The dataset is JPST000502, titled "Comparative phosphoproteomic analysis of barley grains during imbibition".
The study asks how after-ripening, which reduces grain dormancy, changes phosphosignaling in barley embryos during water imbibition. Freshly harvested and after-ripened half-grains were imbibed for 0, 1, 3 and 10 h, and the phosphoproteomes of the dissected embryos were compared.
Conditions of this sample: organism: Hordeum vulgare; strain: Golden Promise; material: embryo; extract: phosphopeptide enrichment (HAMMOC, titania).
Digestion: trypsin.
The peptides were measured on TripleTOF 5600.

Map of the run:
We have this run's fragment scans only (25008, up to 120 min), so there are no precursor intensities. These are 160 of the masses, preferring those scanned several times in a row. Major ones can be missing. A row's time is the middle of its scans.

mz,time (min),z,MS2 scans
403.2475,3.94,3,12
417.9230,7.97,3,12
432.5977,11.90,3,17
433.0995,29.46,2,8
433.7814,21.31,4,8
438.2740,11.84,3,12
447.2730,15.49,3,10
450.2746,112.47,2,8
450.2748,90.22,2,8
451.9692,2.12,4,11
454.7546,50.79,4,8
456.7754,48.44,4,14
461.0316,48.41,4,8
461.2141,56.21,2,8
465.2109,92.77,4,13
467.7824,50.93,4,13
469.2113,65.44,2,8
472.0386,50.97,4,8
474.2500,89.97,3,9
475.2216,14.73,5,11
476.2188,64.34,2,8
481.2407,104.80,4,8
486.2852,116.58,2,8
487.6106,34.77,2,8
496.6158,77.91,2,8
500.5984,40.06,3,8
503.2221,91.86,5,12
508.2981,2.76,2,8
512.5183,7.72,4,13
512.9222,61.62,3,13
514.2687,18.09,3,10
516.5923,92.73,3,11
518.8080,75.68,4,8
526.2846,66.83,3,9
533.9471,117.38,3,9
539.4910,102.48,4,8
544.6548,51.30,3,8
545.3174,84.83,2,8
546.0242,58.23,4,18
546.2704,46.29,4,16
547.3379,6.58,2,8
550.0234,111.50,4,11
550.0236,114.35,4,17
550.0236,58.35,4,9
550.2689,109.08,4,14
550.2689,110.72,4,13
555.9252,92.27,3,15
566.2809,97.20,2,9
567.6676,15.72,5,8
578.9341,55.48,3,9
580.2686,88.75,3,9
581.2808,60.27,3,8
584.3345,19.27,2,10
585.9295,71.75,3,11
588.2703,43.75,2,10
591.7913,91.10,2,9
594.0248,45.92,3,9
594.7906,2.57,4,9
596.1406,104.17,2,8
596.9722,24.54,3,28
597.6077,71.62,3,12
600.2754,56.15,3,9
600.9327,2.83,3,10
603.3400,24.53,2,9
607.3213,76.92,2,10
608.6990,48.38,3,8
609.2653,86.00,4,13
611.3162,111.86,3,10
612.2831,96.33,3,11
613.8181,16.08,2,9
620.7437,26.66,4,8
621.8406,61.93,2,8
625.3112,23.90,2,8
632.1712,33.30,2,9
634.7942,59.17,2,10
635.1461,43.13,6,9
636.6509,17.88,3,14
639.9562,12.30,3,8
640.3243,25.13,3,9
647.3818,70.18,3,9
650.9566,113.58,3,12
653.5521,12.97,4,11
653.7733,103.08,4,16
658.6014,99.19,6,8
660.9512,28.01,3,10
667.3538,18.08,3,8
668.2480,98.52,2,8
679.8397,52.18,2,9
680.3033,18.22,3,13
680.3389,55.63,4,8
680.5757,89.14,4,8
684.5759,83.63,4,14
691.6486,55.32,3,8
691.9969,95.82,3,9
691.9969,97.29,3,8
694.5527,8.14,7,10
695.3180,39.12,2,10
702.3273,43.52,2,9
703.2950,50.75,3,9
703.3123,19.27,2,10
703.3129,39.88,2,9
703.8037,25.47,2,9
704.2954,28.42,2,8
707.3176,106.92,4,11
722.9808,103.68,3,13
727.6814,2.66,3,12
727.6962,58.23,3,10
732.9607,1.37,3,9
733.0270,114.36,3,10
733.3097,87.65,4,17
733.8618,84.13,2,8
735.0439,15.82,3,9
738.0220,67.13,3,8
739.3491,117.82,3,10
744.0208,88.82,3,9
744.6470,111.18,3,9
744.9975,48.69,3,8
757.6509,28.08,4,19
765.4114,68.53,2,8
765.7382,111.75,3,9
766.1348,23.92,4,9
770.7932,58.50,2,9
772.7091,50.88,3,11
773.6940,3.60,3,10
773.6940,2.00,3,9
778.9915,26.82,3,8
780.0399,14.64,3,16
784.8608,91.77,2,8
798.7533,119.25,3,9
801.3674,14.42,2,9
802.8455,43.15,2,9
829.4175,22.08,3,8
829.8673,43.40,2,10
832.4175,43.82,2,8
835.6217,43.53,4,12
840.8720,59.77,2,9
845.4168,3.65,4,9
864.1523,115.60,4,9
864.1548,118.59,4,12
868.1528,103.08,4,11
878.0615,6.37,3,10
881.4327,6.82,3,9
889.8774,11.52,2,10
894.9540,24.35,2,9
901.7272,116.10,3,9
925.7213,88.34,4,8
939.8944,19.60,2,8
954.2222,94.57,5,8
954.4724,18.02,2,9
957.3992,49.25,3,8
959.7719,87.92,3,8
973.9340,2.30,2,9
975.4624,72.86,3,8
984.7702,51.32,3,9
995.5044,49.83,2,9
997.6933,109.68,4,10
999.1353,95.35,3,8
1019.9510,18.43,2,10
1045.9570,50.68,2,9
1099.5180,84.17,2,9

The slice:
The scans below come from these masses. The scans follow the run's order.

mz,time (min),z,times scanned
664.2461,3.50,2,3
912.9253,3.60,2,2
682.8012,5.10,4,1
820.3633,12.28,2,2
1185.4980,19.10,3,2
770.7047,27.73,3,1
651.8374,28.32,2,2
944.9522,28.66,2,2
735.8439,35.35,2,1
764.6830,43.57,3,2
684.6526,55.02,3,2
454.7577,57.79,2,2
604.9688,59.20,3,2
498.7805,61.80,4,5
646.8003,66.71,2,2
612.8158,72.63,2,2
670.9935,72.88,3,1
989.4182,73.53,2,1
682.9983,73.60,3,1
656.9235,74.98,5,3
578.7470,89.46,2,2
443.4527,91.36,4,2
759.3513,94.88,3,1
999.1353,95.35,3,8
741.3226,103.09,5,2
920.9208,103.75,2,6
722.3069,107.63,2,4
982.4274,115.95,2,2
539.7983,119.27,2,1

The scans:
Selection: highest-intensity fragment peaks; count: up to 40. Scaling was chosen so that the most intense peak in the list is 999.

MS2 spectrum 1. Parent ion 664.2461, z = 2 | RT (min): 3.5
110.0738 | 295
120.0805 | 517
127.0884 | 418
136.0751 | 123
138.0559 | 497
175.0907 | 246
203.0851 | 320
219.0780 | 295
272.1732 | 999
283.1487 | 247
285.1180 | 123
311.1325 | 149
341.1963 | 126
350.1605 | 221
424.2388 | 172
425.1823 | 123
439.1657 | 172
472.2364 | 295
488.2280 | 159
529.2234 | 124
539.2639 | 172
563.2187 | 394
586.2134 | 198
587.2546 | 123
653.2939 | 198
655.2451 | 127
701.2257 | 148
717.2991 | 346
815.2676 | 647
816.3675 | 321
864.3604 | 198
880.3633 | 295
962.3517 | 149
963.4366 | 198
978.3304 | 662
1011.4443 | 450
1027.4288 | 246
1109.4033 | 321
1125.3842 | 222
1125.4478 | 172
Call: AMFYNDM[Oxidation]S[Phospho]PR - very strong
Fragment annotation: y_2 (272.1732) | y_7 (978.3304) | y_6 (815.2676) | Imm-F (120.0805) | y_6-98 (717.2991) | b_2 (203.0851) | y_7-98 (880.3633) | a_2 (175.0907) | y_8-98 (1027.4288) | y_3 (439.1657) | y_4-98 (488.2280) | y_5 (701.2257) | Imm-Y (136.0751)

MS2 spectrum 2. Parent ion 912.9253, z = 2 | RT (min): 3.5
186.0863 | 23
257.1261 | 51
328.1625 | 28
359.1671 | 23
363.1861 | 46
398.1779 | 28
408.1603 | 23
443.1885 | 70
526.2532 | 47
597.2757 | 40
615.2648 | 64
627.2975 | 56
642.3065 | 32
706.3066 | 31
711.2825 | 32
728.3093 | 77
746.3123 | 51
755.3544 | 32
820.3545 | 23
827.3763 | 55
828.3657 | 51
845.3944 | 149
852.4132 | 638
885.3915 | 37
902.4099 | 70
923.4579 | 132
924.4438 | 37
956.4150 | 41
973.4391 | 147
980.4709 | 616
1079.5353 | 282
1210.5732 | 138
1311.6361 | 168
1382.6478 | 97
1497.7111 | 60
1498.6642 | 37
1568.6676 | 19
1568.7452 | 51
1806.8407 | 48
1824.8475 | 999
Call: NAAADATMVGAPGATYTDK - very strong
Fragment annotation: p (1824.8475) | y_8 (852.4132) | y_10 (980.4709) | y_11 (1079.5353) | y_13 (1311.6361) | b_9 (845.3944) | b_11 (973.4391) | y_12 (1210.5732) | y_9 (923.4579) | y_14 (1382.6478) | b_8-18 (728.3093) | b_5 (443.1885) | b_10 (902.4099) | b_7 (615.2648) | y_15 (1497.7111) | y_5 (627.2975) | b_9-18 (827.3763) | b_9-17 (828.3657) | b_8 (746.3123) | y_16 (1568.7452) | b_3 (257.1261) | y_4 (526.2532) | y_3 (363.1861) | b_11-17 (956.4150) | y_12-17^2 (597.2757) | b_10-17 (885.3915) | y_7 (755.3544) | b_4 (328.1625) | b_2 (186.0863)

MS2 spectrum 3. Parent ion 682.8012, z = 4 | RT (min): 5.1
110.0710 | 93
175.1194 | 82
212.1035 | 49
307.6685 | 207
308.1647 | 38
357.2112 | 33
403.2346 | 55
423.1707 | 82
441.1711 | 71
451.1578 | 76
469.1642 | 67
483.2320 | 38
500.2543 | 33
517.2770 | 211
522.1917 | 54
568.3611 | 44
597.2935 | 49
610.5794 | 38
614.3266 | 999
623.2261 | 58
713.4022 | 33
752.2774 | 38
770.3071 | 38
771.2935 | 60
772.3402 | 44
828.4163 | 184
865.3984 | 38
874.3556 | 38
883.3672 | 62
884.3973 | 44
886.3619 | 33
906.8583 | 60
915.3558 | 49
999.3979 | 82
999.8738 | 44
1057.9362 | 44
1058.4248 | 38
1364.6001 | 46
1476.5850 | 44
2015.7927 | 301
Call: EDSHATEIYDDHQSNSADVPNLDR - strong
Fragment annotation: y_5 (614.3266) | b_18 (2015.7927) | y_4 (517.2770) | y_5^2 (307.6685) | y_7 (828.4163) | Imm-H (110.0710) | y_1 (175.1194) | b_18-18^2 (999.3979) | b_4-18 (451.1578) | a_4 (441.1711) | b_4 (469.1642) | b_8 (883.3672) | b_16-17^2 (906.8583) | y_3 (403.2346) | b_5-18 (522.1917) | b_16^2 (915.3558) | int(PN) (212.1035) | y_5-17 (597.2935) | p^2 (1364.6001) | b_18-17^2 (999.8738) | b_19^2 (1057.9362) | b_7-18 (752.2774) | b_16^3 (610.5794) | b_7 (770.3071) | y_6 (713.4022) | y_4-17 (500.2543)

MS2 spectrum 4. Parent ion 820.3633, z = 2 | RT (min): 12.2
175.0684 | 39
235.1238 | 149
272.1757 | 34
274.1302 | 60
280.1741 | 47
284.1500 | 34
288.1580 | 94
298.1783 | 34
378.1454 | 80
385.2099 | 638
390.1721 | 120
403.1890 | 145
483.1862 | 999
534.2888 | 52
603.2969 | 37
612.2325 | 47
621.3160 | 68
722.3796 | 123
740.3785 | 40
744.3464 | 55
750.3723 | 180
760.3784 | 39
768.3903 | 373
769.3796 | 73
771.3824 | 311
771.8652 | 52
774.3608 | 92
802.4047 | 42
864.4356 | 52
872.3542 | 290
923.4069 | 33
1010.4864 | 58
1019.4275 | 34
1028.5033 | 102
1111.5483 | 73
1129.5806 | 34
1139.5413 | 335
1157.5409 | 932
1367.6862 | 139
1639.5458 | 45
Call: HPWLSFPYEPISS[Phospho] - weak or HPWLSFPYEPIS[Phospho]S - weak
Fragment annotation, taking the likeliest candidate: y_4 (483.1862) | b_9 (1157.5409) | y_4-98 (385.2099) | b_6 (768.3903) | b_9-18 (1139.5413) | p-98^2 (771.3824) | y_7 (872.3542) | b_6-18 (750.3723) | b_2 (235.1238) | b_3-18 (403.1890) | b_11 (1367.6862) | b_8 (1028.5033) | y_3-98 (288.1580) | y_7-98 (774.3608) | b_5 (621.3160) | b_8-18 (1010.4864) | b_4 (534.2888) | y_5 (612.2325) | y_2-98 (175.0684) | b_5-18 (603.2969) | y_8 (1019.4275) | int(PIS) (298.1783)

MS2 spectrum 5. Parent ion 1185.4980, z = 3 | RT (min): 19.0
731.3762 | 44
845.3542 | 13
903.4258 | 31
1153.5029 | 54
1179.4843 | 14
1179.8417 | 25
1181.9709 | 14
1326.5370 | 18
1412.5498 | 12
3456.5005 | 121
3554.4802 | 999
Call: [Acetyl]-AEDTETRPAS[Phospho]AGAEEREEGEIADDGDGSAAAAAGR - weak
Fragment annotation: p (3554.4802) | b_11-98 (1153.5029) | y_9 (731.3762) | y_11 (903.4258) | b_24^2 (1326.5370) | p-18^3 (1179.4843) | b_7 (845.3542) | b_26^2 (1412.5498)

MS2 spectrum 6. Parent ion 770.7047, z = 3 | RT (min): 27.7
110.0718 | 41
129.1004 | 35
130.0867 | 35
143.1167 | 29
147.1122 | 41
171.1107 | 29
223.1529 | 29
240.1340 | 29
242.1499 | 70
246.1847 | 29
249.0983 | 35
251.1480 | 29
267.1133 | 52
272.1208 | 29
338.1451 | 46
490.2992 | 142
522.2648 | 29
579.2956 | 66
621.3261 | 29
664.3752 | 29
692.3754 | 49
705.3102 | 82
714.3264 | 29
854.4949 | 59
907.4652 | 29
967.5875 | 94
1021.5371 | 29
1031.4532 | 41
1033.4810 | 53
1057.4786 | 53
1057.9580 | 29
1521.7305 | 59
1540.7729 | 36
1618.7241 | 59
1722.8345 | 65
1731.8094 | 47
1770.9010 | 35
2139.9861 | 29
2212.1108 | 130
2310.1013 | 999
Call: VAAAEHISQFNEEARS[Phospho]PFVK - strong
Fragment annotation: p (2310.1013) | y_4 (490.2992) | b_13-17^2 (705.3102) | b_3 (242.1499) | b_6 (579.2956) | b_16-98 (1722.8345) | y_13 (1618.7241) | b_7 (692.3754) | y_14 (1731.8094) | int(AEH) (338.1451) | Imm-H (110.0718) | y_1 (147.1122) | y_1-17 (130.0867) | y_15-98 (1770.9010) | b_9 (907.4652) | a_2 (143.1167) | b_2 (171.1107) | y_2 (246.1847) | a_7 (664.3752) | y_18 (2139.9861)

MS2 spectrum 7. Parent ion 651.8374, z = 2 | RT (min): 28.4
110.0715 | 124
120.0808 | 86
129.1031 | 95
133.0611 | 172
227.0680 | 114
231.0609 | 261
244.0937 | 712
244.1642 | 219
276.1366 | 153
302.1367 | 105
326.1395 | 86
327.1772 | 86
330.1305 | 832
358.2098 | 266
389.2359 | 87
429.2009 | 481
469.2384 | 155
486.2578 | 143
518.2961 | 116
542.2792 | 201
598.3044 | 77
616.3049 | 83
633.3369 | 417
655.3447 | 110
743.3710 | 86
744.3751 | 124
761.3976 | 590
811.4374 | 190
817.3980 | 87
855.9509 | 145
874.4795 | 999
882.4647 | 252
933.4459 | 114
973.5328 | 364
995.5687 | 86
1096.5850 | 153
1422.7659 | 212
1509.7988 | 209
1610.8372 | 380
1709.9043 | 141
Call: DDVVIQFQNPK - very strong
Fragment annotation: y_7 (874.4795) | b_3 (330.1305) | y_6 (761.3976) | b_4 (429.2009) | y_5 (633.3369) | y_8 (973.5328) | y_3 (358.2098) | b_2 (231.0609) | y_2 (244.1642) | b_5 (542.2792) | y_4-17 (469.2384) | int(QF) (276.1366) | y_4 (486.2578) | y_6-17 (744.3751) | a_3 (302.1367) | y_1-18 (129.1031) | b_7 (817.3980) | Imm-F (120.0808) | y_5-17 (616.3049)

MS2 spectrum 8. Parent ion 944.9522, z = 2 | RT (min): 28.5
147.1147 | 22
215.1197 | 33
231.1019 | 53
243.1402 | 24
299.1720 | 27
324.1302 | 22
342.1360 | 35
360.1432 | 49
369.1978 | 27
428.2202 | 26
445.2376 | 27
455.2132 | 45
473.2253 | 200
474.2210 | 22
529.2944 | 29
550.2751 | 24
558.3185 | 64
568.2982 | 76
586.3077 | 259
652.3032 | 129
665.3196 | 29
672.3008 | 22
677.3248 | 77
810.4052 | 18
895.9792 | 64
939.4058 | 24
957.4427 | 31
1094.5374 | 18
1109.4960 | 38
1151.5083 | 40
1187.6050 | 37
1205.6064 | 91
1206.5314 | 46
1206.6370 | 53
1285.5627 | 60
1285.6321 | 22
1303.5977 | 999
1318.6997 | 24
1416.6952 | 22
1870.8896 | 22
Call: ETELLPPPNTST[Phospho]PDAVK - weak or ETELLPPPNTS[Phospho]TPDAVK - very weak or ETELLPPPNT[Phospho]STPDAVK - very weak
Fragment annotation, taking the likeliest candidate: y_12 (1303.5977) | b_5 (586.3077) | b_4 (473.2253) | y_12^2 (652.3032) | y_12-98 (1205.6064) | b_5-18 (568.2982) | a_5 (558.3185) | p-98^2 (895.9792) | y_12-18 (1285.5627) | b_2 (231.1019) | b_3 (360.1432) | y_11 (1206.5314) | b_4-18 (455.2132) | y_10 (1109.4960) | b_3-18 (342.1360) | y_5 (529.2944) | y_13-98 (1318.6997) | y_1 (147.1147) | y_13 (1416.6952)

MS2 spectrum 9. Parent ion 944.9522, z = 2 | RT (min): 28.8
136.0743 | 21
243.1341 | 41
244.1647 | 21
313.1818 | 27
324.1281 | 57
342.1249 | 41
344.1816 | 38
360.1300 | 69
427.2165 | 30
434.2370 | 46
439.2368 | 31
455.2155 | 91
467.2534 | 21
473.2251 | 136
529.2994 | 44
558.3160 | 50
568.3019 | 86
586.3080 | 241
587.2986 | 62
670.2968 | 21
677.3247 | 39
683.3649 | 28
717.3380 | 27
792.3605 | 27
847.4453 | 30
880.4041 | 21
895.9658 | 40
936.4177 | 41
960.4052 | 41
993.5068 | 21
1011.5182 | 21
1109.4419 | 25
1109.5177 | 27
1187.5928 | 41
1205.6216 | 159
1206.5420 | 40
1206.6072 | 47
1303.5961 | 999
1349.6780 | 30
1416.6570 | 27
Call: ETELLPPPNTST[Phospho]PDAVK - weak or ETELLPPPNTS[Phospho]TPDAVK - very weak or ETELLPPPNT[Phospho]STPDAVK - very weak
Fragment annotation, taking the likeliest candidate: y_12 (1303.5961) | b_5 (586.3080) | y_12-98 (1205.6216) | b_4 (473.2251) | b_4-18 (455.2155) | b_5-18 (568.3019) | a_5 (558.3160) | y_5 (529.2994) | int(EL) (243.1341) | y_11 (1206.5420) | p-98^2 (895.9658) | int(TEL) (344.1816) | b_6 (683.3649) | y_10-98 (1011.5182)

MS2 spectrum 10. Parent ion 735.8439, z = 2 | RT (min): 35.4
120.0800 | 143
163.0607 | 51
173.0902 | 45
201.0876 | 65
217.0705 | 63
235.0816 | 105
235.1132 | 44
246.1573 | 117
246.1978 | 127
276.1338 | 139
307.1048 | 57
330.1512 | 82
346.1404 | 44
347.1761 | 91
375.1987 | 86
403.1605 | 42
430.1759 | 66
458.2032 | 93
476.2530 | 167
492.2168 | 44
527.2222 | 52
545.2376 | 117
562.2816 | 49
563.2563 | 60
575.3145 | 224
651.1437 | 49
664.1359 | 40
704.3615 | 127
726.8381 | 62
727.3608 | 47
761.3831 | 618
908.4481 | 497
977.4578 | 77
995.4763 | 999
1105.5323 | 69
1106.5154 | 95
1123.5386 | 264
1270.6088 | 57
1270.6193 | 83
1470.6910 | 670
Call: EAFQSFGEVTEAR - very strong
Fragment annotation: y_9 (995.4763) | p (1470.6910) | y_7 (761.3831) | y_8 (908.4481) | y_10 (1123.5386) | y_5 (575.3145) | y_4 (476.2530) | Imm-F (120.0800) | int(FQ) (276.1338) | y_6 (704.3615) | y_2 (246.1573) | b_5-18 (545.2376) | y_10-17 (1106.5154) | b_4-18 (458.2032) | y_3 (375.1987) | b_3-18 (330.1512) | y_9-18 (977.4578) | y_10-18 (1105.5323) | b_2 (201.0876) | p-18^2 (726.8381) | b_5 (563.2563) | y_11 (1270.6088) | y_10^2 (562.2816) | a_2 (173.0902)

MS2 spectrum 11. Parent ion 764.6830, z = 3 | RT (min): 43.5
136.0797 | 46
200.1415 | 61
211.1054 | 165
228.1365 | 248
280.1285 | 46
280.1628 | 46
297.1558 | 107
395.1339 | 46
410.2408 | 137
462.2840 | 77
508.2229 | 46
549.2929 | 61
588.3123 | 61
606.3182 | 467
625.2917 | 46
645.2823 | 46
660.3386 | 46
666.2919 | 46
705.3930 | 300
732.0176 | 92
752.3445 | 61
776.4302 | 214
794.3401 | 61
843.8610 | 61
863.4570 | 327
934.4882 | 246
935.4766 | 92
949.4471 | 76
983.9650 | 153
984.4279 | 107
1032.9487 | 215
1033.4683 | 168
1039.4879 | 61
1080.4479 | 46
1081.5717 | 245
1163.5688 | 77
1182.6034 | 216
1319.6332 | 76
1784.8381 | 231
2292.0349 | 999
Call: VQS[Phospho]LGSSM[Oxidation]SHTFASAVGSSISR - strong
Fragment annotation: p (2292.0349) | y_6 (606.3182) | y_9 (863.4570) | y_7 (705.3930) | b_2 (228.1365) | y_10 (934.4882) | y_11 (1081.5717) | y_18 (1784.8381) | y_12 (1182.6034) | y_20^2 (1032.9487) | y_8 (776.4302) | b_2-17 (211.1054) | y_20-98^2 (983.9650) | b_4-98 (410.2408) | b_3-98 (297.1558) | p-98^3 (732.0176) | y_19^2 (949.4471) | a_2 (200.1415) | y_5 (549.2929) | y_6-18 (588.3123) | b_15^2 (794.3401) | b_16^2 (843.8610) | b_3 (395.1339) | b_4 (508.2229) | y_13^2 (660.3386)

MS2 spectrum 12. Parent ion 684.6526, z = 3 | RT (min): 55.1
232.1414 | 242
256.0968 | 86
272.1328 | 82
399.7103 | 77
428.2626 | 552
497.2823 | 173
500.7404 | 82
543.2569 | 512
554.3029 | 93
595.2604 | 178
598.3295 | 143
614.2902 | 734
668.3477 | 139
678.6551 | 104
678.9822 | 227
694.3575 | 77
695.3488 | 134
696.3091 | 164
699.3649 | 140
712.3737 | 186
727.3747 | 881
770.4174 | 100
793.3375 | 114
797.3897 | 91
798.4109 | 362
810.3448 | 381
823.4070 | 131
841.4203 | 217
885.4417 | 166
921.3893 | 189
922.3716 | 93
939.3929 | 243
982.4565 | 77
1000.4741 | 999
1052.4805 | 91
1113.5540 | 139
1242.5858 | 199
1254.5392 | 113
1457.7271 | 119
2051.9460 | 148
Call: DRGVDALASDLENTS[Phospho]PVGR - very strong
Fragment annotation: b_10 (1000.4741) | b_7 (727.3747) | b_6 (614.2902) | y_4 (428.2626) | b_5 (543.2569) | y_7 (810.3448) | b_8 (798.4109) | y_8 (939.3929) | y_2 (232.1414) | p-17^3 (678.9822) | y_8-98 (841.4203) | b_12 (1242.5858) | y_8-18 (921.3893) | y_7-98 (712.3737) | y_5 (595.2604) | y_5-98 (497.2823) | b_9 (885.4417) | y_6 (696.3091) | p (2051.9460) | y_6-98 (598.3295) | b_11 (1113.5540) | y_11 (1254.5392) | p-18^3 (678.6551) | a_8 (770.4174) | y_8-17 (922.3716) | y_9 (1052.4805) | b_2 (272.1328) | b_10^2 (500.7404) | b_8^2 (399.7103) | b_10-18 (982.4565)

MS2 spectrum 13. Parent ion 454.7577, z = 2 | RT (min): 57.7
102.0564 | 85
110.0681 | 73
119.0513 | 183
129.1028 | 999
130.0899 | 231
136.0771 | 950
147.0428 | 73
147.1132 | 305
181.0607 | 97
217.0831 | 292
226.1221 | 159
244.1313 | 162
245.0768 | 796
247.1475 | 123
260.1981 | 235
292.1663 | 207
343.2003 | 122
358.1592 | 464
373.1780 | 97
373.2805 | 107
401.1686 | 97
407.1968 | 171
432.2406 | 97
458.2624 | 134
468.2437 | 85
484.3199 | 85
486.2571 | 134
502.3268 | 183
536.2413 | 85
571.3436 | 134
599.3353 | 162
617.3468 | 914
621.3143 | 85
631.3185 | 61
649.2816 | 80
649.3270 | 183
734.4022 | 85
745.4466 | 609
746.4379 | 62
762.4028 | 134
Call: YKDELIK - very strong
Fragment annotation: y_1-18 (129.1028) | Imm-Y (136.0771) | y_5 (617.3468) | int(DE) (245.0768) | y_6 (745.4466) | int(DEL) (358.1592) | y_1 (147.1132) | int(DE-28) (217.0831) | y_2 (260.1981) | b_2 (292.1663) | y_4 (502.3268) | b_5 (649.3270) | b_3 (407.1968) | int(KD) (244.1313) | y_5-18 (599.3353) | int(KDEL) (486.2571) | b_6 (762.4028) | y_3 (373.2805) | Imm-E (102.0564) | y_4-18 (484.3199) | b_4 (536.2413) | b_5-18 (631.3185)

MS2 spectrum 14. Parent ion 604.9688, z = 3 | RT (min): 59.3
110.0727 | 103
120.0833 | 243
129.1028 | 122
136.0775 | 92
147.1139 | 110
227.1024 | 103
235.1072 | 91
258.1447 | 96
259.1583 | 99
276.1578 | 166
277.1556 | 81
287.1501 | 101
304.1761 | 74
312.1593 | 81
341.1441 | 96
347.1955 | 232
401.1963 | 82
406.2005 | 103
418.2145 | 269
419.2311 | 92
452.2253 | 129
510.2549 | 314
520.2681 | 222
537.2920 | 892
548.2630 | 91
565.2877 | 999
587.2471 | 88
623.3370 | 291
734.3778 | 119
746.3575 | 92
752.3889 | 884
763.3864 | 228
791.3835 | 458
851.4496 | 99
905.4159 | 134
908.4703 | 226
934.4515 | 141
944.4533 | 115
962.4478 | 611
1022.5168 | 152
Call: RFNFPENGVELYAEK - very strong
Fragment annotation: b_4 (565.2877) | a_4 (537.2920) | y_6 (752.3889) | b_8 (962.4478) | b_6 (791.3835) | y_4 (510.2549) | y_5 (623.3370) | b_3 (418.2145) | Imm-F (120.0833) | y_3 (347.1955) | a_6 (763.3864) | y_8 (908.4703) | y_2 (276.1578) | y_9 (1022.5168) | a_8 (934.4515) | b_7 (905.4159) | y_1-18 (129.1028) | y_6-18 (734.3778) | y_1 (147.1139) | int(PE) (227.1024) | b_2-17 (287.1501) | y_7 (851.4496) | y_2-18 (258.1447) | int(PEN) (341.1441) | y_13-18^2 (746.3575) | Imm-Y (136.0775) | b_4-17 (548.2630) | int(YA) (235.1072) | b_3-17 (401.1963) | int(LY) (277.1556) | b_2 (304.1761)

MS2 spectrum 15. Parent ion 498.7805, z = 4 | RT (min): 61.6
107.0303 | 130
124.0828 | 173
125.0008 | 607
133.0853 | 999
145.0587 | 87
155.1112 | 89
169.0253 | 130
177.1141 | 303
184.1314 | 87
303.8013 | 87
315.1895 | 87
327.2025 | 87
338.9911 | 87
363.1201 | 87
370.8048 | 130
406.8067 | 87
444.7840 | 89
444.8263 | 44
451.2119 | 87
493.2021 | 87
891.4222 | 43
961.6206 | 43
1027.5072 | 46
Call: no reliable match

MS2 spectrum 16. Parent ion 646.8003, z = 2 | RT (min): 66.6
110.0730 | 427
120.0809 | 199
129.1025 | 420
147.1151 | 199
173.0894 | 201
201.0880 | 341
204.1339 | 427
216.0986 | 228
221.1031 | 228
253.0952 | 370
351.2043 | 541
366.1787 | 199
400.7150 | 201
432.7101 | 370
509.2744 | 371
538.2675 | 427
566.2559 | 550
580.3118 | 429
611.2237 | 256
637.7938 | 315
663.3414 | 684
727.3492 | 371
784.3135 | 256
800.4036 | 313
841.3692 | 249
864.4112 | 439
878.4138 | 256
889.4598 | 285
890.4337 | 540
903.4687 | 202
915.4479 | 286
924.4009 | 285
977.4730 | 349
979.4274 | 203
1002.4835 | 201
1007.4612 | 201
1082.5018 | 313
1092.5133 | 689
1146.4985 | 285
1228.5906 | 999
Call: AELDHM[Oxidation]AGTFGK - very strong
Fragment annotation: y_10 (1092.5133) | b_5 (566.2559) | y_3 (351.2043) | y_8 (864.4112) | y_6 (580.3118) | Imm-H (110.0730) | y_2 (204.1339) | a_5 (538.2675) | y_1-18 (129.1025) | y_5 (509.2744) | y_7 (727.3492) | int(DH) (253.0952) | y_8^2 (432.7101) | b_2 (201.0880) | p-18^2 (637.7938) | y_8-64 (800.4036) | b_11-64 (1082.5018) | b_9-18 (924.4009) | b_11 (1146.4985) | b_8 (841.3692) | y_9 (979.4274) | a_2 (173.0894) | Imm-F (120.0809) | y_1 (147.1151) | int(LDH) (366.1787)

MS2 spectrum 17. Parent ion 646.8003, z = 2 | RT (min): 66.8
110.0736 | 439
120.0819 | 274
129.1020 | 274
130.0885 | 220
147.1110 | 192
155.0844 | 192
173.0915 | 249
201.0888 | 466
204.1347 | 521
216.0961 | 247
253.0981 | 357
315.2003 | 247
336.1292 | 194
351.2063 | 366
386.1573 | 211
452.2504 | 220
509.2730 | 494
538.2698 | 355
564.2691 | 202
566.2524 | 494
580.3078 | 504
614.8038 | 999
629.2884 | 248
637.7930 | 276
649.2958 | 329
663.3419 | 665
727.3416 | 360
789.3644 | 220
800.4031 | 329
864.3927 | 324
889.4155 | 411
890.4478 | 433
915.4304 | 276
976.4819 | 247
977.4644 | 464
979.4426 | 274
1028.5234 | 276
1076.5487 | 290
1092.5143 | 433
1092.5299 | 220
The same precursor as scan 16 and at about the same time. Shared peaks include that scan's y_2, y_3, y_5, y_6, y_7, y_8, y_9 and y_10.
Call: AELDHM[Oxidation]AGTFGK - very strong
Fragment annotation: p-64^2 (614.8038) | y_7-64 (663.3419) | y_2 (204.1347) | y_6 (580.3078) | y_5 (509.2730) | b_5 (566.2524) | b_2 (201.0888) | Imm-H (110.0736) | y_10 (1092.5143) | y_3 (351.2063) | y_7 (727.3416) | b_6-64 (649.2958) | y_8-64 (800.4031) | y_8 (864.3927) | y_9-64 (915.4304) | p-18^2 (637.7930) | Imm-F (120.0819) | y_1-18 (129.1020) | y_9 (979.4426) | a_2 (173.0915) | y_1-17 (130.0885) | y_4 (452.2504) | y_1 (147.1110)

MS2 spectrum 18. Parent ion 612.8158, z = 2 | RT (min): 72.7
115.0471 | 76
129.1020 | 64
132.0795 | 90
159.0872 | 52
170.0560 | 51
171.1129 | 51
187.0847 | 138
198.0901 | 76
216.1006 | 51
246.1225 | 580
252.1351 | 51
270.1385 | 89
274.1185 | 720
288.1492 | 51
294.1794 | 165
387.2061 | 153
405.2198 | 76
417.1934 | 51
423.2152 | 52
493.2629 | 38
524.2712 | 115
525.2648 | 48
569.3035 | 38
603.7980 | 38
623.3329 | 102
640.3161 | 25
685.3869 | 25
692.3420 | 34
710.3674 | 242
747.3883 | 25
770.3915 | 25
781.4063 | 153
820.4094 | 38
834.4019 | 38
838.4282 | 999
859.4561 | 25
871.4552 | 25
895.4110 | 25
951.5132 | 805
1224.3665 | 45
Call: SWLGASVTEFK - very strong
Fragment annotation: y_8 (838.4282) | y_9 (951.5132) | b_2 (274.1185) | a_2 (246.1225) | y_6 (710.3674) | y_2 (294.1794) | y_7 (781.4063) | b_3 (387.2061) | y_4 (524.2712) | y_5 (623.3329) | y_3-18 (405.2198) | y_1-18 (129.1020) | int(LG) (171.1129) | y_10^2 (569.3035) | y_8-18 (820.4094)

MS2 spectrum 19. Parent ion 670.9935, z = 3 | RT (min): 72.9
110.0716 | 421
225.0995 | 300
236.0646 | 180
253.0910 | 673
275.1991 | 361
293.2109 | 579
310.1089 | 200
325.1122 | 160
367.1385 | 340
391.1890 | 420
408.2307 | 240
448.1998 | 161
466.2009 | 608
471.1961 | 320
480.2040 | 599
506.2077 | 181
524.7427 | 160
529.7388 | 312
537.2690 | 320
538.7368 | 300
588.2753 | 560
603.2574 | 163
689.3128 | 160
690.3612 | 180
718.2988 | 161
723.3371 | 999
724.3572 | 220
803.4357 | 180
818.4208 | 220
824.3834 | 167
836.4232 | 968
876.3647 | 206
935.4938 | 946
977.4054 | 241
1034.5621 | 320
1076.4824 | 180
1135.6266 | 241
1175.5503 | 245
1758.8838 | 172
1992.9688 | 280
Call: DHGGVHDGTTVVLWEW[Trp->Kynurenin]AK - strong
Fragment annotation: y_5 (723.3371) | y_6 (836.4232) | y_7 (935.4938) | b_2 (253.0910) | b_5 (466.2009) | b_10-18^2 (480.2040) | b_12^2 (588.2753) | Imm-H (110.0716) | b_4 (367.1385) | y_4 (537.2690) | y_8 (1034.5621) | b_11-18^2 (529.7388) | a_2 (225.0995) | b_11^2 (538.7368) | b_12 (1175.5503) | y_9 (1135.6266) | b_10 (977.4054) | y_3 (408.2307) | y_6-18 (818.4208) | b_9 (876.3647) | b_3 (310.1089) | b_11 (1076.4824) | y_16 (1758.8838) | b_6 (603.2574) | b_5-18 (448.1998) | b_7 (718.2988)

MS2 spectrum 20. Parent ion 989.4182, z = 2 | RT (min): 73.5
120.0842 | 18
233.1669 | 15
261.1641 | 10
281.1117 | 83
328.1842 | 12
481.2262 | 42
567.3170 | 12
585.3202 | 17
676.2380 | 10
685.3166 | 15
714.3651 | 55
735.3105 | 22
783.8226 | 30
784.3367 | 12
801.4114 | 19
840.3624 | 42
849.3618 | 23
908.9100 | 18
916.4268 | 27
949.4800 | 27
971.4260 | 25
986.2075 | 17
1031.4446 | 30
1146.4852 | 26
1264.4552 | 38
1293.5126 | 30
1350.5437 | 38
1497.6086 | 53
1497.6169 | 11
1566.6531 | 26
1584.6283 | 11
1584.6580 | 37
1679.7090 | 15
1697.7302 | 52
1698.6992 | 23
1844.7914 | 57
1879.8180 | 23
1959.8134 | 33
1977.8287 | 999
Call: VVEKEESDDDM[Oxidation]GFSLFD - very strong
Fragment annotation: p (1977.8287) | y_2 (281.1117) | b_16 (1844.7914) | b_6 (714.3651) | b_13 (1497.6086) | b_15 (1697.7302) | y_4 (481.2262) | b_15-18^2 (840.3624) | y_11 (1264.4552) | b_12 (1350.5437) | b_9 (1031.4446) | b_11 (1293.5126) | b_14-18^2 (783.8226) | b_8 (916.4268) | b_10 (1146.4852) | b_14-18 (1566.6531) | b_15^2 (849.3618) | b_7 (801.4114) | b_5 (585.3202) | b_15-18 (1679.7090) | y_6 (685.3166) | b_3 (328.1842) | b_5-18 (567.3170) | b_14 (1584.6283)

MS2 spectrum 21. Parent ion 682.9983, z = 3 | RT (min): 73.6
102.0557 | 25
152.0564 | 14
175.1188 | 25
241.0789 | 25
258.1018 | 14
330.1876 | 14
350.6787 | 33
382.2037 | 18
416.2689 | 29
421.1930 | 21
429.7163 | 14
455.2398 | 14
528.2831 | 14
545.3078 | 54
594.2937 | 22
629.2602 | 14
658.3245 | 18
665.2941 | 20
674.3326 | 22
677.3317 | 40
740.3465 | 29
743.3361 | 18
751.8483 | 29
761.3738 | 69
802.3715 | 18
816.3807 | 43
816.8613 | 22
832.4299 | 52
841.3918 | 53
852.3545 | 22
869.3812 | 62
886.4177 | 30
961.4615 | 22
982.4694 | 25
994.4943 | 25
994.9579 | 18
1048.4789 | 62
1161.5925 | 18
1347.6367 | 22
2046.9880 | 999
Call: RNSRGEGEISEASEEQIR - very strong
Fragment annotation: p (2046.9880) | y_6 (761.3738) | b_8-17 (869.3812) | y_9 (1048.4789) | y_4 (545.3078) | y_7 (832.4299) | b_15^2 (816.3807) | p-17^3 (677.3317) | b_6^2 (350.6787) | b_8 (886.4177) | y_3 (416.2689) | b_7-17 (740.3465) | b_14^2 (751.8483) | b_9-17 (982.4694) | Imm-E (102.0557) | y_1 (175.1188) | y_12^2 (674.3326) | y_12 (1347.6367) | y_8 (961.4615) | b_14-17^2 (743.3361) | y_10 (1161.5925) | a_3 (330.1876) | y_4-17 (528.2831)

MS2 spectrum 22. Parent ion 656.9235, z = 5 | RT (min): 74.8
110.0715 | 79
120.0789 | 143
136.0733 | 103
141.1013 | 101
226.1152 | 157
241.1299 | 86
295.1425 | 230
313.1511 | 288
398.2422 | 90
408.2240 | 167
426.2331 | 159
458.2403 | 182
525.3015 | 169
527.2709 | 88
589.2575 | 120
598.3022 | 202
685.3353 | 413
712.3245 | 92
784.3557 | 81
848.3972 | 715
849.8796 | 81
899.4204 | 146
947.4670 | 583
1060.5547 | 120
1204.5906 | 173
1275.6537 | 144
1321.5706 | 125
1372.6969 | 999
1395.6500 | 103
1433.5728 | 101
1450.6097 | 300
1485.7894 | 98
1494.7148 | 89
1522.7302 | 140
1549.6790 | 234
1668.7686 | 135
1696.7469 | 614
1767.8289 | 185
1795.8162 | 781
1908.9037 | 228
Call: RESLC[Glutathione]VREGDVFVIPAGSIVYSANTHR - moderate
Fragment annotation: y_13 (1372.6969) | b_13 (1795.8162) | y_7 (848.3972) | b_12 (1696.7469) | y_8 (947.4670) | y_6 (685.3353) | b_10 (1450.6097) | int(PAGS) (313.1511) | b_11 (1549.6790) | b_14 (1908.9037) | y_5 (598.3022) | a_13 (1767.8289) | y_13^3 (458.2403) | y_11 (1204.5906) | int(PAGSIV) (525.3015) | int(PAGSI) (426.2331) | y_12 (1275.6537) | Imm-F (120.0789) | y_9 (1060.5547) | Imm-Y (136.0733) | b_10-17 (1433.5728) | y_14 (1485.7894) | y_4 (527.2709) | Imm-H (110.0715)

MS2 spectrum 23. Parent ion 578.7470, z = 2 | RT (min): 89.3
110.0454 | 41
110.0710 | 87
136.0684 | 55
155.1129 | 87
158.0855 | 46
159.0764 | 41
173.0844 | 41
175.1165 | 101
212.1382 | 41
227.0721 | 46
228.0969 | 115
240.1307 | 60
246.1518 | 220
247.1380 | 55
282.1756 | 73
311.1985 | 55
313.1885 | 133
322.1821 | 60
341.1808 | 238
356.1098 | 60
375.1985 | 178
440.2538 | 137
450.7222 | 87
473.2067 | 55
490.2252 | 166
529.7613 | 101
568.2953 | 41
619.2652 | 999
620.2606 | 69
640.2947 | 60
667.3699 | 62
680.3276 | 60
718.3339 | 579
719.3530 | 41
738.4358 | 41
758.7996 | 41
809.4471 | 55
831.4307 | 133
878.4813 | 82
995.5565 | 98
Call: TGS[Phospho]LVEDEAR - strong
Fragment annotation: y_5 (619.2652) | y_6 (718.3339) | b_4-98 (341.1808) | y_2 (246.1518) | y_3 (375.1985) | y_4 (490.2252) | b_5-98 (440.2538) | y_7 (831.4307) | b_3-98 (228.0969) | y_1 (175.1165) | p-98^2 (529.7613) | y_8-98^2 (450.7222) | b_2 (159.0764)

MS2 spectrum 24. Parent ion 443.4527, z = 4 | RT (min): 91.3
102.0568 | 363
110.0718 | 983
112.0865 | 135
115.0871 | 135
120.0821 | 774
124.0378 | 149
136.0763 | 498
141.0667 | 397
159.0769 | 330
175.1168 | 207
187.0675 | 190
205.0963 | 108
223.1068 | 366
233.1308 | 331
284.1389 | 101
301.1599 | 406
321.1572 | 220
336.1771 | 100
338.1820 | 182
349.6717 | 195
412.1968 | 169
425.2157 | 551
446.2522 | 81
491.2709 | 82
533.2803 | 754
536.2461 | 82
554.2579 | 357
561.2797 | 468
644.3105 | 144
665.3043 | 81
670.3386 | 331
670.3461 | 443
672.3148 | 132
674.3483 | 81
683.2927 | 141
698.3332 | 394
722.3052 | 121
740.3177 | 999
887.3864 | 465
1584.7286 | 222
Call: GESGRPYHFGEESYR - very strong
Fragment annotation: y_6 (740.3177) | Imm-H (110.0718) | Imm-F (120.0821) | y_3 (425.2157) | Imm-Y (136.0763) | y_7 (887.3864) | int(SGR) (301.1599) | y_4 (554.2579) | a_2 (159.0769) | y_13 (1584.7286) | y_2-17 (321.1572) | y_1 (175.1168) | y_2 (338.1820) | y_5 (683.2927) | Imm-R-17 (112.0865) | y_6-18 (722.3052) | int(FG) (205.0963) | y_4-18 (536.2461)

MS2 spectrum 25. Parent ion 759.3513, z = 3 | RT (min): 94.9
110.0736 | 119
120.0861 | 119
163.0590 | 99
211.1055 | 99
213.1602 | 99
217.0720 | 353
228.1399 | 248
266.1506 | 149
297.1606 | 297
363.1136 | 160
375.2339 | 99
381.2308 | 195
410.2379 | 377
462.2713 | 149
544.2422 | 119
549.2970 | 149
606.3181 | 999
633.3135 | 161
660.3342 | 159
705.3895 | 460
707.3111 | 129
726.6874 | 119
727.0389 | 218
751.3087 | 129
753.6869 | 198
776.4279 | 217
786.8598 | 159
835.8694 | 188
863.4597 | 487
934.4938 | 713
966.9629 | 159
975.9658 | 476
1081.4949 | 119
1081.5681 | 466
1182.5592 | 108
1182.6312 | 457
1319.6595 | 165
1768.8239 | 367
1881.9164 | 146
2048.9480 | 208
Against scan 11, this peptide measures about 16.00 Da lighter. Shared peaks include that scan's y_5, y_6, y_7, y_8, y_9, y_10, y_11 and y_13^2. Moved by the same mass, divided by the ion's charge: that scan's b_16^2 to 835.8694, y_18 to 1768.8239.
Call: VQS[Phospho]LGSSMSHTFASAVGSSISR - weak or VQSLGSS[Phospho]MSHTFASAVGSSISR - very weak or VQSLGS[Phospho]SMSHTFASAVGSSISR - very weak
Fragment annotation, taking the likeliest candidate: y_6 (606.3181) | y_10 (934.4938) | y_9 (863.4597) | y_20-98^2 (975.9658) | y_11 (1081.5681) | y_7 (705.3895) | y_12 (1182.6312) | b_4-98 (410.2379) | y_18 (1768.8239) | b_3-98 (297.1606) | y_8 (776.4279) | y_20 (2048.9480) | p-17^3 (753.6869) | b_16^2 (835.8694) | y_13 (1319.6595) | y_13^2 (660.3342) | y_5 (549.2970) | y_5-18^2 (266.1506) | y_4 (462.2713) | y_19 (1881.9164) | b_13^2 (707.3111) | p-98^3 (726.6874) | Imm-H (110.0736) | b_2-17 (211.1055) | y_3 (375.2339)

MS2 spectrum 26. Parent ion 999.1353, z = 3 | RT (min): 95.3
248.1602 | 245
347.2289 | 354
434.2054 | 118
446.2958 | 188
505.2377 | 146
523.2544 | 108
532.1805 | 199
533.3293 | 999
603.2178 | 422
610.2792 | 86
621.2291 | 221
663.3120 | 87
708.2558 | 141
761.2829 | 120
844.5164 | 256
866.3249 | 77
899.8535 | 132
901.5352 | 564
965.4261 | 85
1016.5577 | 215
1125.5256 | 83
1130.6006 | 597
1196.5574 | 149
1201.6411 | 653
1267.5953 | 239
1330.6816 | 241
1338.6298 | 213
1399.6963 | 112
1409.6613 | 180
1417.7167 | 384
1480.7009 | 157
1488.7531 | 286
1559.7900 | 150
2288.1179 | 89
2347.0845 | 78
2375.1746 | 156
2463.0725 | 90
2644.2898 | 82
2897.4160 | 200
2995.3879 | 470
Call: [Acetyl]-AAS[Phospho]PTASASGSAAAAAAAASEANDGPTLSVVTK - strong
Fragment annotation: y_5 (533.3293) | y_12 (1201.6411) | y_11 (1130.6006) | y_9 (901.5352) | p (2995.3879) | b_6-18 (603.2178) | y_14 (1417.7167) | y_3 (347.2289) | y_15 (1488.7531) | y_8 (844.5164) | y_2 (248.1602) | y_13 (1330.6816) | b_16-98 (1267.5953) | b_6 (621.2291) | y_10 (1016.5577) | b_17-98 (1338.6298) | b_5-18 (532.1805) | y_4 (446.2958) | b_18-98 (1409.6613) | b_19-98 (1480.7009) | y_27 (2375.1746) | y_16 (1559.7900) | b_15-98 (1196.5574) | b_7 (708.2558) | b_8-18 (761.2829) | y_14-18 (1399.6963) | b_6-98 (523.2544) | b_28 (2463.0725) | y_26 (2288.1179) | b_7-98 (610.2792) | b_14-98 (1125.5256) | y_30 (2644.2898) | b_9 (866.3249)

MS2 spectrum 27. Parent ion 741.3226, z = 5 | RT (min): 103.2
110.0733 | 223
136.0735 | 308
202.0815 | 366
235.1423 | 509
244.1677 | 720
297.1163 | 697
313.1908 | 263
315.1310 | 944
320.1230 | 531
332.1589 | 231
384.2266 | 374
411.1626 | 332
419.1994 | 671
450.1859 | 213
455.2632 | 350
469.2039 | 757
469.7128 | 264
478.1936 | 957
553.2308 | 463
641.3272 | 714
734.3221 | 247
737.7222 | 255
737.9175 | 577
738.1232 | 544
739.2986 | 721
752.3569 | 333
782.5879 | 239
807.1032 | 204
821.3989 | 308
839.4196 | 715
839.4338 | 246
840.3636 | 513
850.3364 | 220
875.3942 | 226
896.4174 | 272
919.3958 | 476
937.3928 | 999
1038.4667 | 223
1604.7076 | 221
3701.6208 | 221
Call: [Acetyl]-ASNYVDTTGEEGRFHTHGHHSNSTTPTGEAAS[Phospho]PK - strong
Fragment annotation: y_9 (937.3928) | b_4 (478.1936) | b_3 (315.1310) | y_9^2 (469.2039) | y_7 (739.2986) | y_2 (244.1677) | y_9-98 (839.4196) | y_7-98 (641.3272) | b_3-18 (297.1163) | p-17^5 (737.9175) | p-17^5+i (738.1232) | y_8 (840.3636) | y_9-18 (919.3958) | y_5 (553.2308) | y_4-98 (384.2266) | int(SN) (202.0815) | y_5-98 (455.2632) | y_3 (411.1626) | Imm-Y (136.0735) | y_3-98 (313.1908) | p-18^5 (737.7222) | Imm-H (110.0733) | y_10 (1038.4667) | y_30-17^2 (1604.7076)

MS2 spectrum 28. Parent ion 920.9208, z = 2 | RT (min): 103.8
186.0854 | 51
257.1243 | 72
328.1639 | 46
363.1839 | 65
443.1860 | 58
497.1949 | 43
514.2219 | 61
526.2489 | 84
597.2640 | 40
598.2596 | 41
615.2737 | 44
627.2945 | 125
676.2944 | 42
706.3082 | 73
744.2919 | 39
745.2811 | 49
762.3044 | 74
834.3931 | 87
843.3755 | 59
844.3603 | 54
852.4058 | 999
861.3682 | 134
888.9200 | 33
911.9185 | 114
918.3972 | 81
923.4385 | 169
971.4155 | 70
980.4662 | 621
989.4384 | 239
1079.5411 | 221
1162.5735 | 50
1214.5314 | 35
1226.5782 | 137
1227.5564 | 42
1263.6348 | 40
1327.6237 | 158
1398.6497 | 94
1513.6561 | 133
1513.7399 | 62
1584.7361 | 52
Against scan 2, the neutral mass is about 15.99 Da heavier. Recurring here: scan 2's b_7, y_3, y_4, y_5, y_8, y_9, y_10 and y_11. Shifted by that mass: that scan's b_8 to 762.3044, b_9 to 861.3682, b_10 to 918.3972, b_11 to 989.4384, y_12 to 1226.5782.
Call: NAAADATM[Oxidation]VGAPGATYTDK - very strong
Fragment annotation: y_8 (852.4058) | y_10 (980.4662) | b_11 (989.4384) | y_11 (1079.5411) | y_9 (923.4385) | y_13 (1327.6237) | y_12 (1226.5782) | b_9 (861.3682) | y_15 (1513.6561) | y_5 (627.2945) | p-18^2 (911.9185) | y_14 (1398.6497) | y_8-18 (834.3931) | y_4 (526.2489) | b_10 (918.3972) | b_8 (762.3044) | b_3 (257.1243) | b_11-18 (971.4155) | y_3 (363.1839) | b_6 (514.2219) | b_9-18 (843.3755) | b_5 (443.1860) | b_9-17 (844.3603) | y_16 (1584.7361) | b_2 (186.0854) | y_12-64 (1162.5735) | b_8-17 (745.2811) | b_4 (328.1639) | b_7 (615.2737) | b_6-17 (497.1949) | b_7-18 (597.2640) | b_8-18 (744.2919) | b_14 (1214.5314) | p-64^2 (888.9200)

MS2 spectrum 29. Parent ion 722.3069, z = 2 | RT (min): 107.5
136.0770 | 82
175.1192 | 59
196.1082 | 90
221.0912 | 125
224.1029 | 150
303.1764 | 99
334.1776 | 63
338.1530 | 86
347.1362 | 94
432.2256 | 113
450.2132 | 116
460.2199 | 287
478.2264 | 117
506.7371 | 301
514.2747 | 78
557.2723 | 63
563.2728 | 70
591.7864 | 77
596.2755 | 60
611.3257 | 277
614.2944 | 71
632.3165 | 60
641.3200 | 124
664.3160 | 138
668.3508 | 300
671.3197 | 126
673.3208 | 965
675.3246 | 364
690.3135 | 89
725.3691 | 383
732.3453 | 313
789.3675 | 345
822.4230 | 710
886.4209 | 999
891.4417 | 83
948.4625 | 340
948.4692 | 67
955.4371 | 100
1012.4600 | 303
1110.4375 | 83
Call: YGLGS[Phospho]PGGPGAM[Oxidation]GAR - very strong
Fragment annotation: y_10 (886.4209) | p-98^2 (673.3208) | y_10-64 (822.4230) | y_9-64 (725.3691) | y_7 (675.3246) | y_9 (789.3675) | y_8 (732.3453) | y_12-98 (1012.4600) | y_12-98^2 (506.7371) | y_8-64 (668.3508) | b_5-98 (460.2199) | y_7-64 (611.3257) | b_8-98 (671.3197) | b_2 (221.0912) | y_11-98^2 (478.2264) | y_4 (450.2132) | y_11-98 (955.4371) | y_3 (303.1764) | int(AM[Oxidation]GA) (347.1362) | p-64^2 (690.3135) | y_12 (1110.4375) | Imm-Y (136.0770) | y_6-64 (514.2747) | y_14-98^2 (591.7864) | b_7-98 (614.2944) | y_13-98^2 (563.2728) | b_6-98 (557.2723) | b_3 (334.1776) | y_1 (175.1192)

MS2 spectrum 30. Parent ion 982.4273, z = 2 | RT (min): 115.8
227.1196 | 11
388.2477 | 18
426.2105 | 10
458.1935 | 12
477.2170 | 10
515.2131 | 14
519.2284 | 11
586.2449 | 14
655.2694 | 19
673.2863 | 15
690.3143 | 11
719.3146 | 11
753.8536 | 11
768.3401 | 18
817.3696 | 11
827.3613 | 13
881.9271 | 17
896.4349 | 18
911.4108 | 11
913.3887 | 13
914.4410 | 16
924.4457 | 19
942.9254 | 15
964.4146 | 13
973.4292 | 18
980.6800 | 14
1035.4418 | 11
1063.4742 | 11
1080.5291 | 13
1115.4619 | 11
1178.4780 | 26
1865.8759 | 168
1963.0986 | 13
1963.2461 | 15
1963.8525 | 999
Call: [Acetyl]-AASGEGASLPS[Phospho]PAGGEDGRR - strong
Fragment annotation: p (1963.8525) | y_11 (1178.4780) | b_8-18 (655.2694) | y_3 (388.2477) | b_9-18 (768.3401) | y_9-18 (896.4349) | p-18^2 (973.4292) | y_9 (914.4410) | b_8 (673.2863) | b_7 (586.2449) | b_6 (515.2131) | y_11-98 (1080.5291) | b_5 (458.1935) | y_15^2 (753.8536)

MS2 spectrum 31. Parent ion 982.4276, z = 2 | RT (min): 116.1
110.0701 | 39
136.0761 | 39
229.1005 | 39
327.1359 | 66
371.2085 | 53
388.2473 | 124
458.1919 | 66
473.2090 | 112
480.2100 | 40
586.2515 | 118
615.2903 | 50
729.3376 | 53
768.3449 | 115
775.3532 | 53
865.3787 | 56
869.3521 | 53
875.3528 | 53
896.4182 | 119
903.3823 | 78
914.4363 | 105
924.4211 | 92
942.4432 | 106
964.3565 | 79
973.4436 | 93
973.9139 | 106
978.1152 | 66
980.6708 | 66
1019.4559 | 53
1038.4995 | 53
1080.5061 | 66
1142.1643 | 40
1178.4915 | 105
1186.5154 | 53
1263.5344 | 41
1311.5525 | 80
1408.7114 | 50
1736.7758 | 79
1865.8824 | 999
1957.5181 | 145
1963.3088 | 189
Same precursor as scan 30 and at about the same time. Recurring here: that scan's b_5, b_7, y_3, y_9 and y_11.
Call: [Acetyl]-AASGEGASLPS[Phospho]PAGGEDGRR - moderate or [Acetyl]-AASGEGAS[Phospho]LPSPAGGEDGRR - very weak
Fragment annotation, taking the likeliest candidate: y_3 (388.2473) | y_9-18 (896.4182) | b_7 (586.2515) | b_9-18 (768.3449) | p-17^2 (973.9139) | y_9 (914.4363) | y_11 (1178.4915) | p-18^2 (973.4436) | y_11-98 (1080.5061) | b_5 (458.1919) | y_7-17 (729.3376) | y_3-17 (371.2085) | y_5-17 (615.2903) | y_15-98 (1408.7114)

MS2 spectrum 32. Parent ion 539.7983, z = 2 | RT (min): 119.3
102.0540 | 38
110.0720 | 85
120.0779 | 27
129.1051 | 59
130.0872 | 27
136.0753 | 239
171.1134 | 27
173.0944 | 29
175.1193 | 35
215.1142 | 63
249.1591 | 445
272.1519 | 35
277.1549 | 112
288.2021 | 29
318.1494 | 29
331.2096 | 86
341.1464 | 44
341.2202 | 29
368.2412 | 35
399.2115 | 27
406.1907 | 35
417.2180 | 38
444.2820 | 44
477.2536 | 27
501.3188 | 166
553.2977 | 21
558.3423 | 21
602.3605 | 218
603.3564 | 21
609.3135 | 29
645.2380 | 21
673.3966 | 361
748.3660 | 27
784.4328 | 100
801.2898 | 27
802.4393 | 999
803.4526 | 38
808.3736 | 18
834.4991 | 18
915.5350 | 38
Call: YIEATGIVGR - very strong
Fragment annotation: y_8 (802.4393) | a_2 (249.1591) | y_7 (673.3966) | Imm-Y (136.0753) | y_6 (602.3605) | y_5 (501.3188) | b_2 (277.1549) | y_8-18 (784.4328) | y_3 (331.2096) | y_2-17 (215.1142) | Imm-E (102.0540) | y_9 (915.5350) | y_1 (175.1193) | b_3 (406.1907) | int(GI) (171.1134)

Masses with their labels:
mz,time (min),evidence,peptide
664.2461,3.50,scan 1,AMFYNDM[Oxidation]S[Phospho]PR
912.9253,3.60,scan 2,NAAADATMVGAPGATYTDK
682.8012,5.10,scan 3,EDSHATEIYDDHQSNSADVPNLDR
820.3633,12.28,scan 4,HPWLSFPYEPISS[Phospho] (site uncertain)
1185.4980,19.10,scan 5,[Acetyl]-AEDTETRPAS[Phospho]AGAEEREEGEIADDGDGSAAAAAGR (uncertain)
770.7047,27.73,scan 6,VAAAEHISQFNEEARS[Phospho]PFVK
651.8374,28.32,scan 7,DDVVIQFQNPK
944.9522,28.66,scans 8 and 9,ETELLPPPNTST[Phospho]PDAVK (site uncertain)
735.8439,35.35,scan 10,EAFQSFGEVTEAR
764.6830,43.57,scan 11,VQS[Phospho]LGSSM[Oxidation]SHTFASAVGSSISR
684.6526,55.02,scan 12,DRGVDALASDLENTS[Phospho]PVGR
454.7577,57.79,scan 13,YKDELIK
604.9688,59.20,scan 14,RFNFPENGVELYAEK
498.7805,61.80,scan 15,unlabelled
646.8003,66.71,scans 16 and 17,AELDHM[Oxidation]AGTFGK
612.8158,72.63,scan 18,SWLGASVTEFK
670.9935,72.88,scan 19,DHGGVHDGTTVVLWEW[Trp->Kynurenin]AK
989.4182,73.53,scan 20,VVEKEESDDDM[Oxidation]GFSLFD
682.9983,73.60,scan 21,RNSRGEGEISEASEEQIR
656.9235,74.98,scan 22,RESLC[Glutathione]VREGDVFVIPAGSIVYSANTHR (uncertain)
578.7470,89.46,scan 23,TGS[Phospho]LVEDEAR
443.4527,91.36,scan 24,GESGRPYHFGEESYR
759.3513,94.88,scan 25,VQS[Phospho]LGSSMSHTFASAVGSSISR (site uncertain)
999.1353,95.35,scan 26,[Acetyl]-AAS[Phospho]PTASASGSAAAAAAAASEANDGPTLSVVTK
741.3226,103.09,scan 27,[Acetyl]-ASNYVDTTGEEGRFHTHGHHSNSTTPTGEAAS[Phospho]PK
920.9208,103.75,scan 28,NAAADATM[Oxidation]VGAPGATYTDK
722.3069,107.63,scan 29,YGLGS[Phospho]PGGPGAM[Oxidation]GAR
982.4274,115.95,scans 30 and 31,[Acetyl]-AASGEGASLPS[Phospho]PAGGEDGRR
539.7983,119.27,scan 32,YIEATGIVGR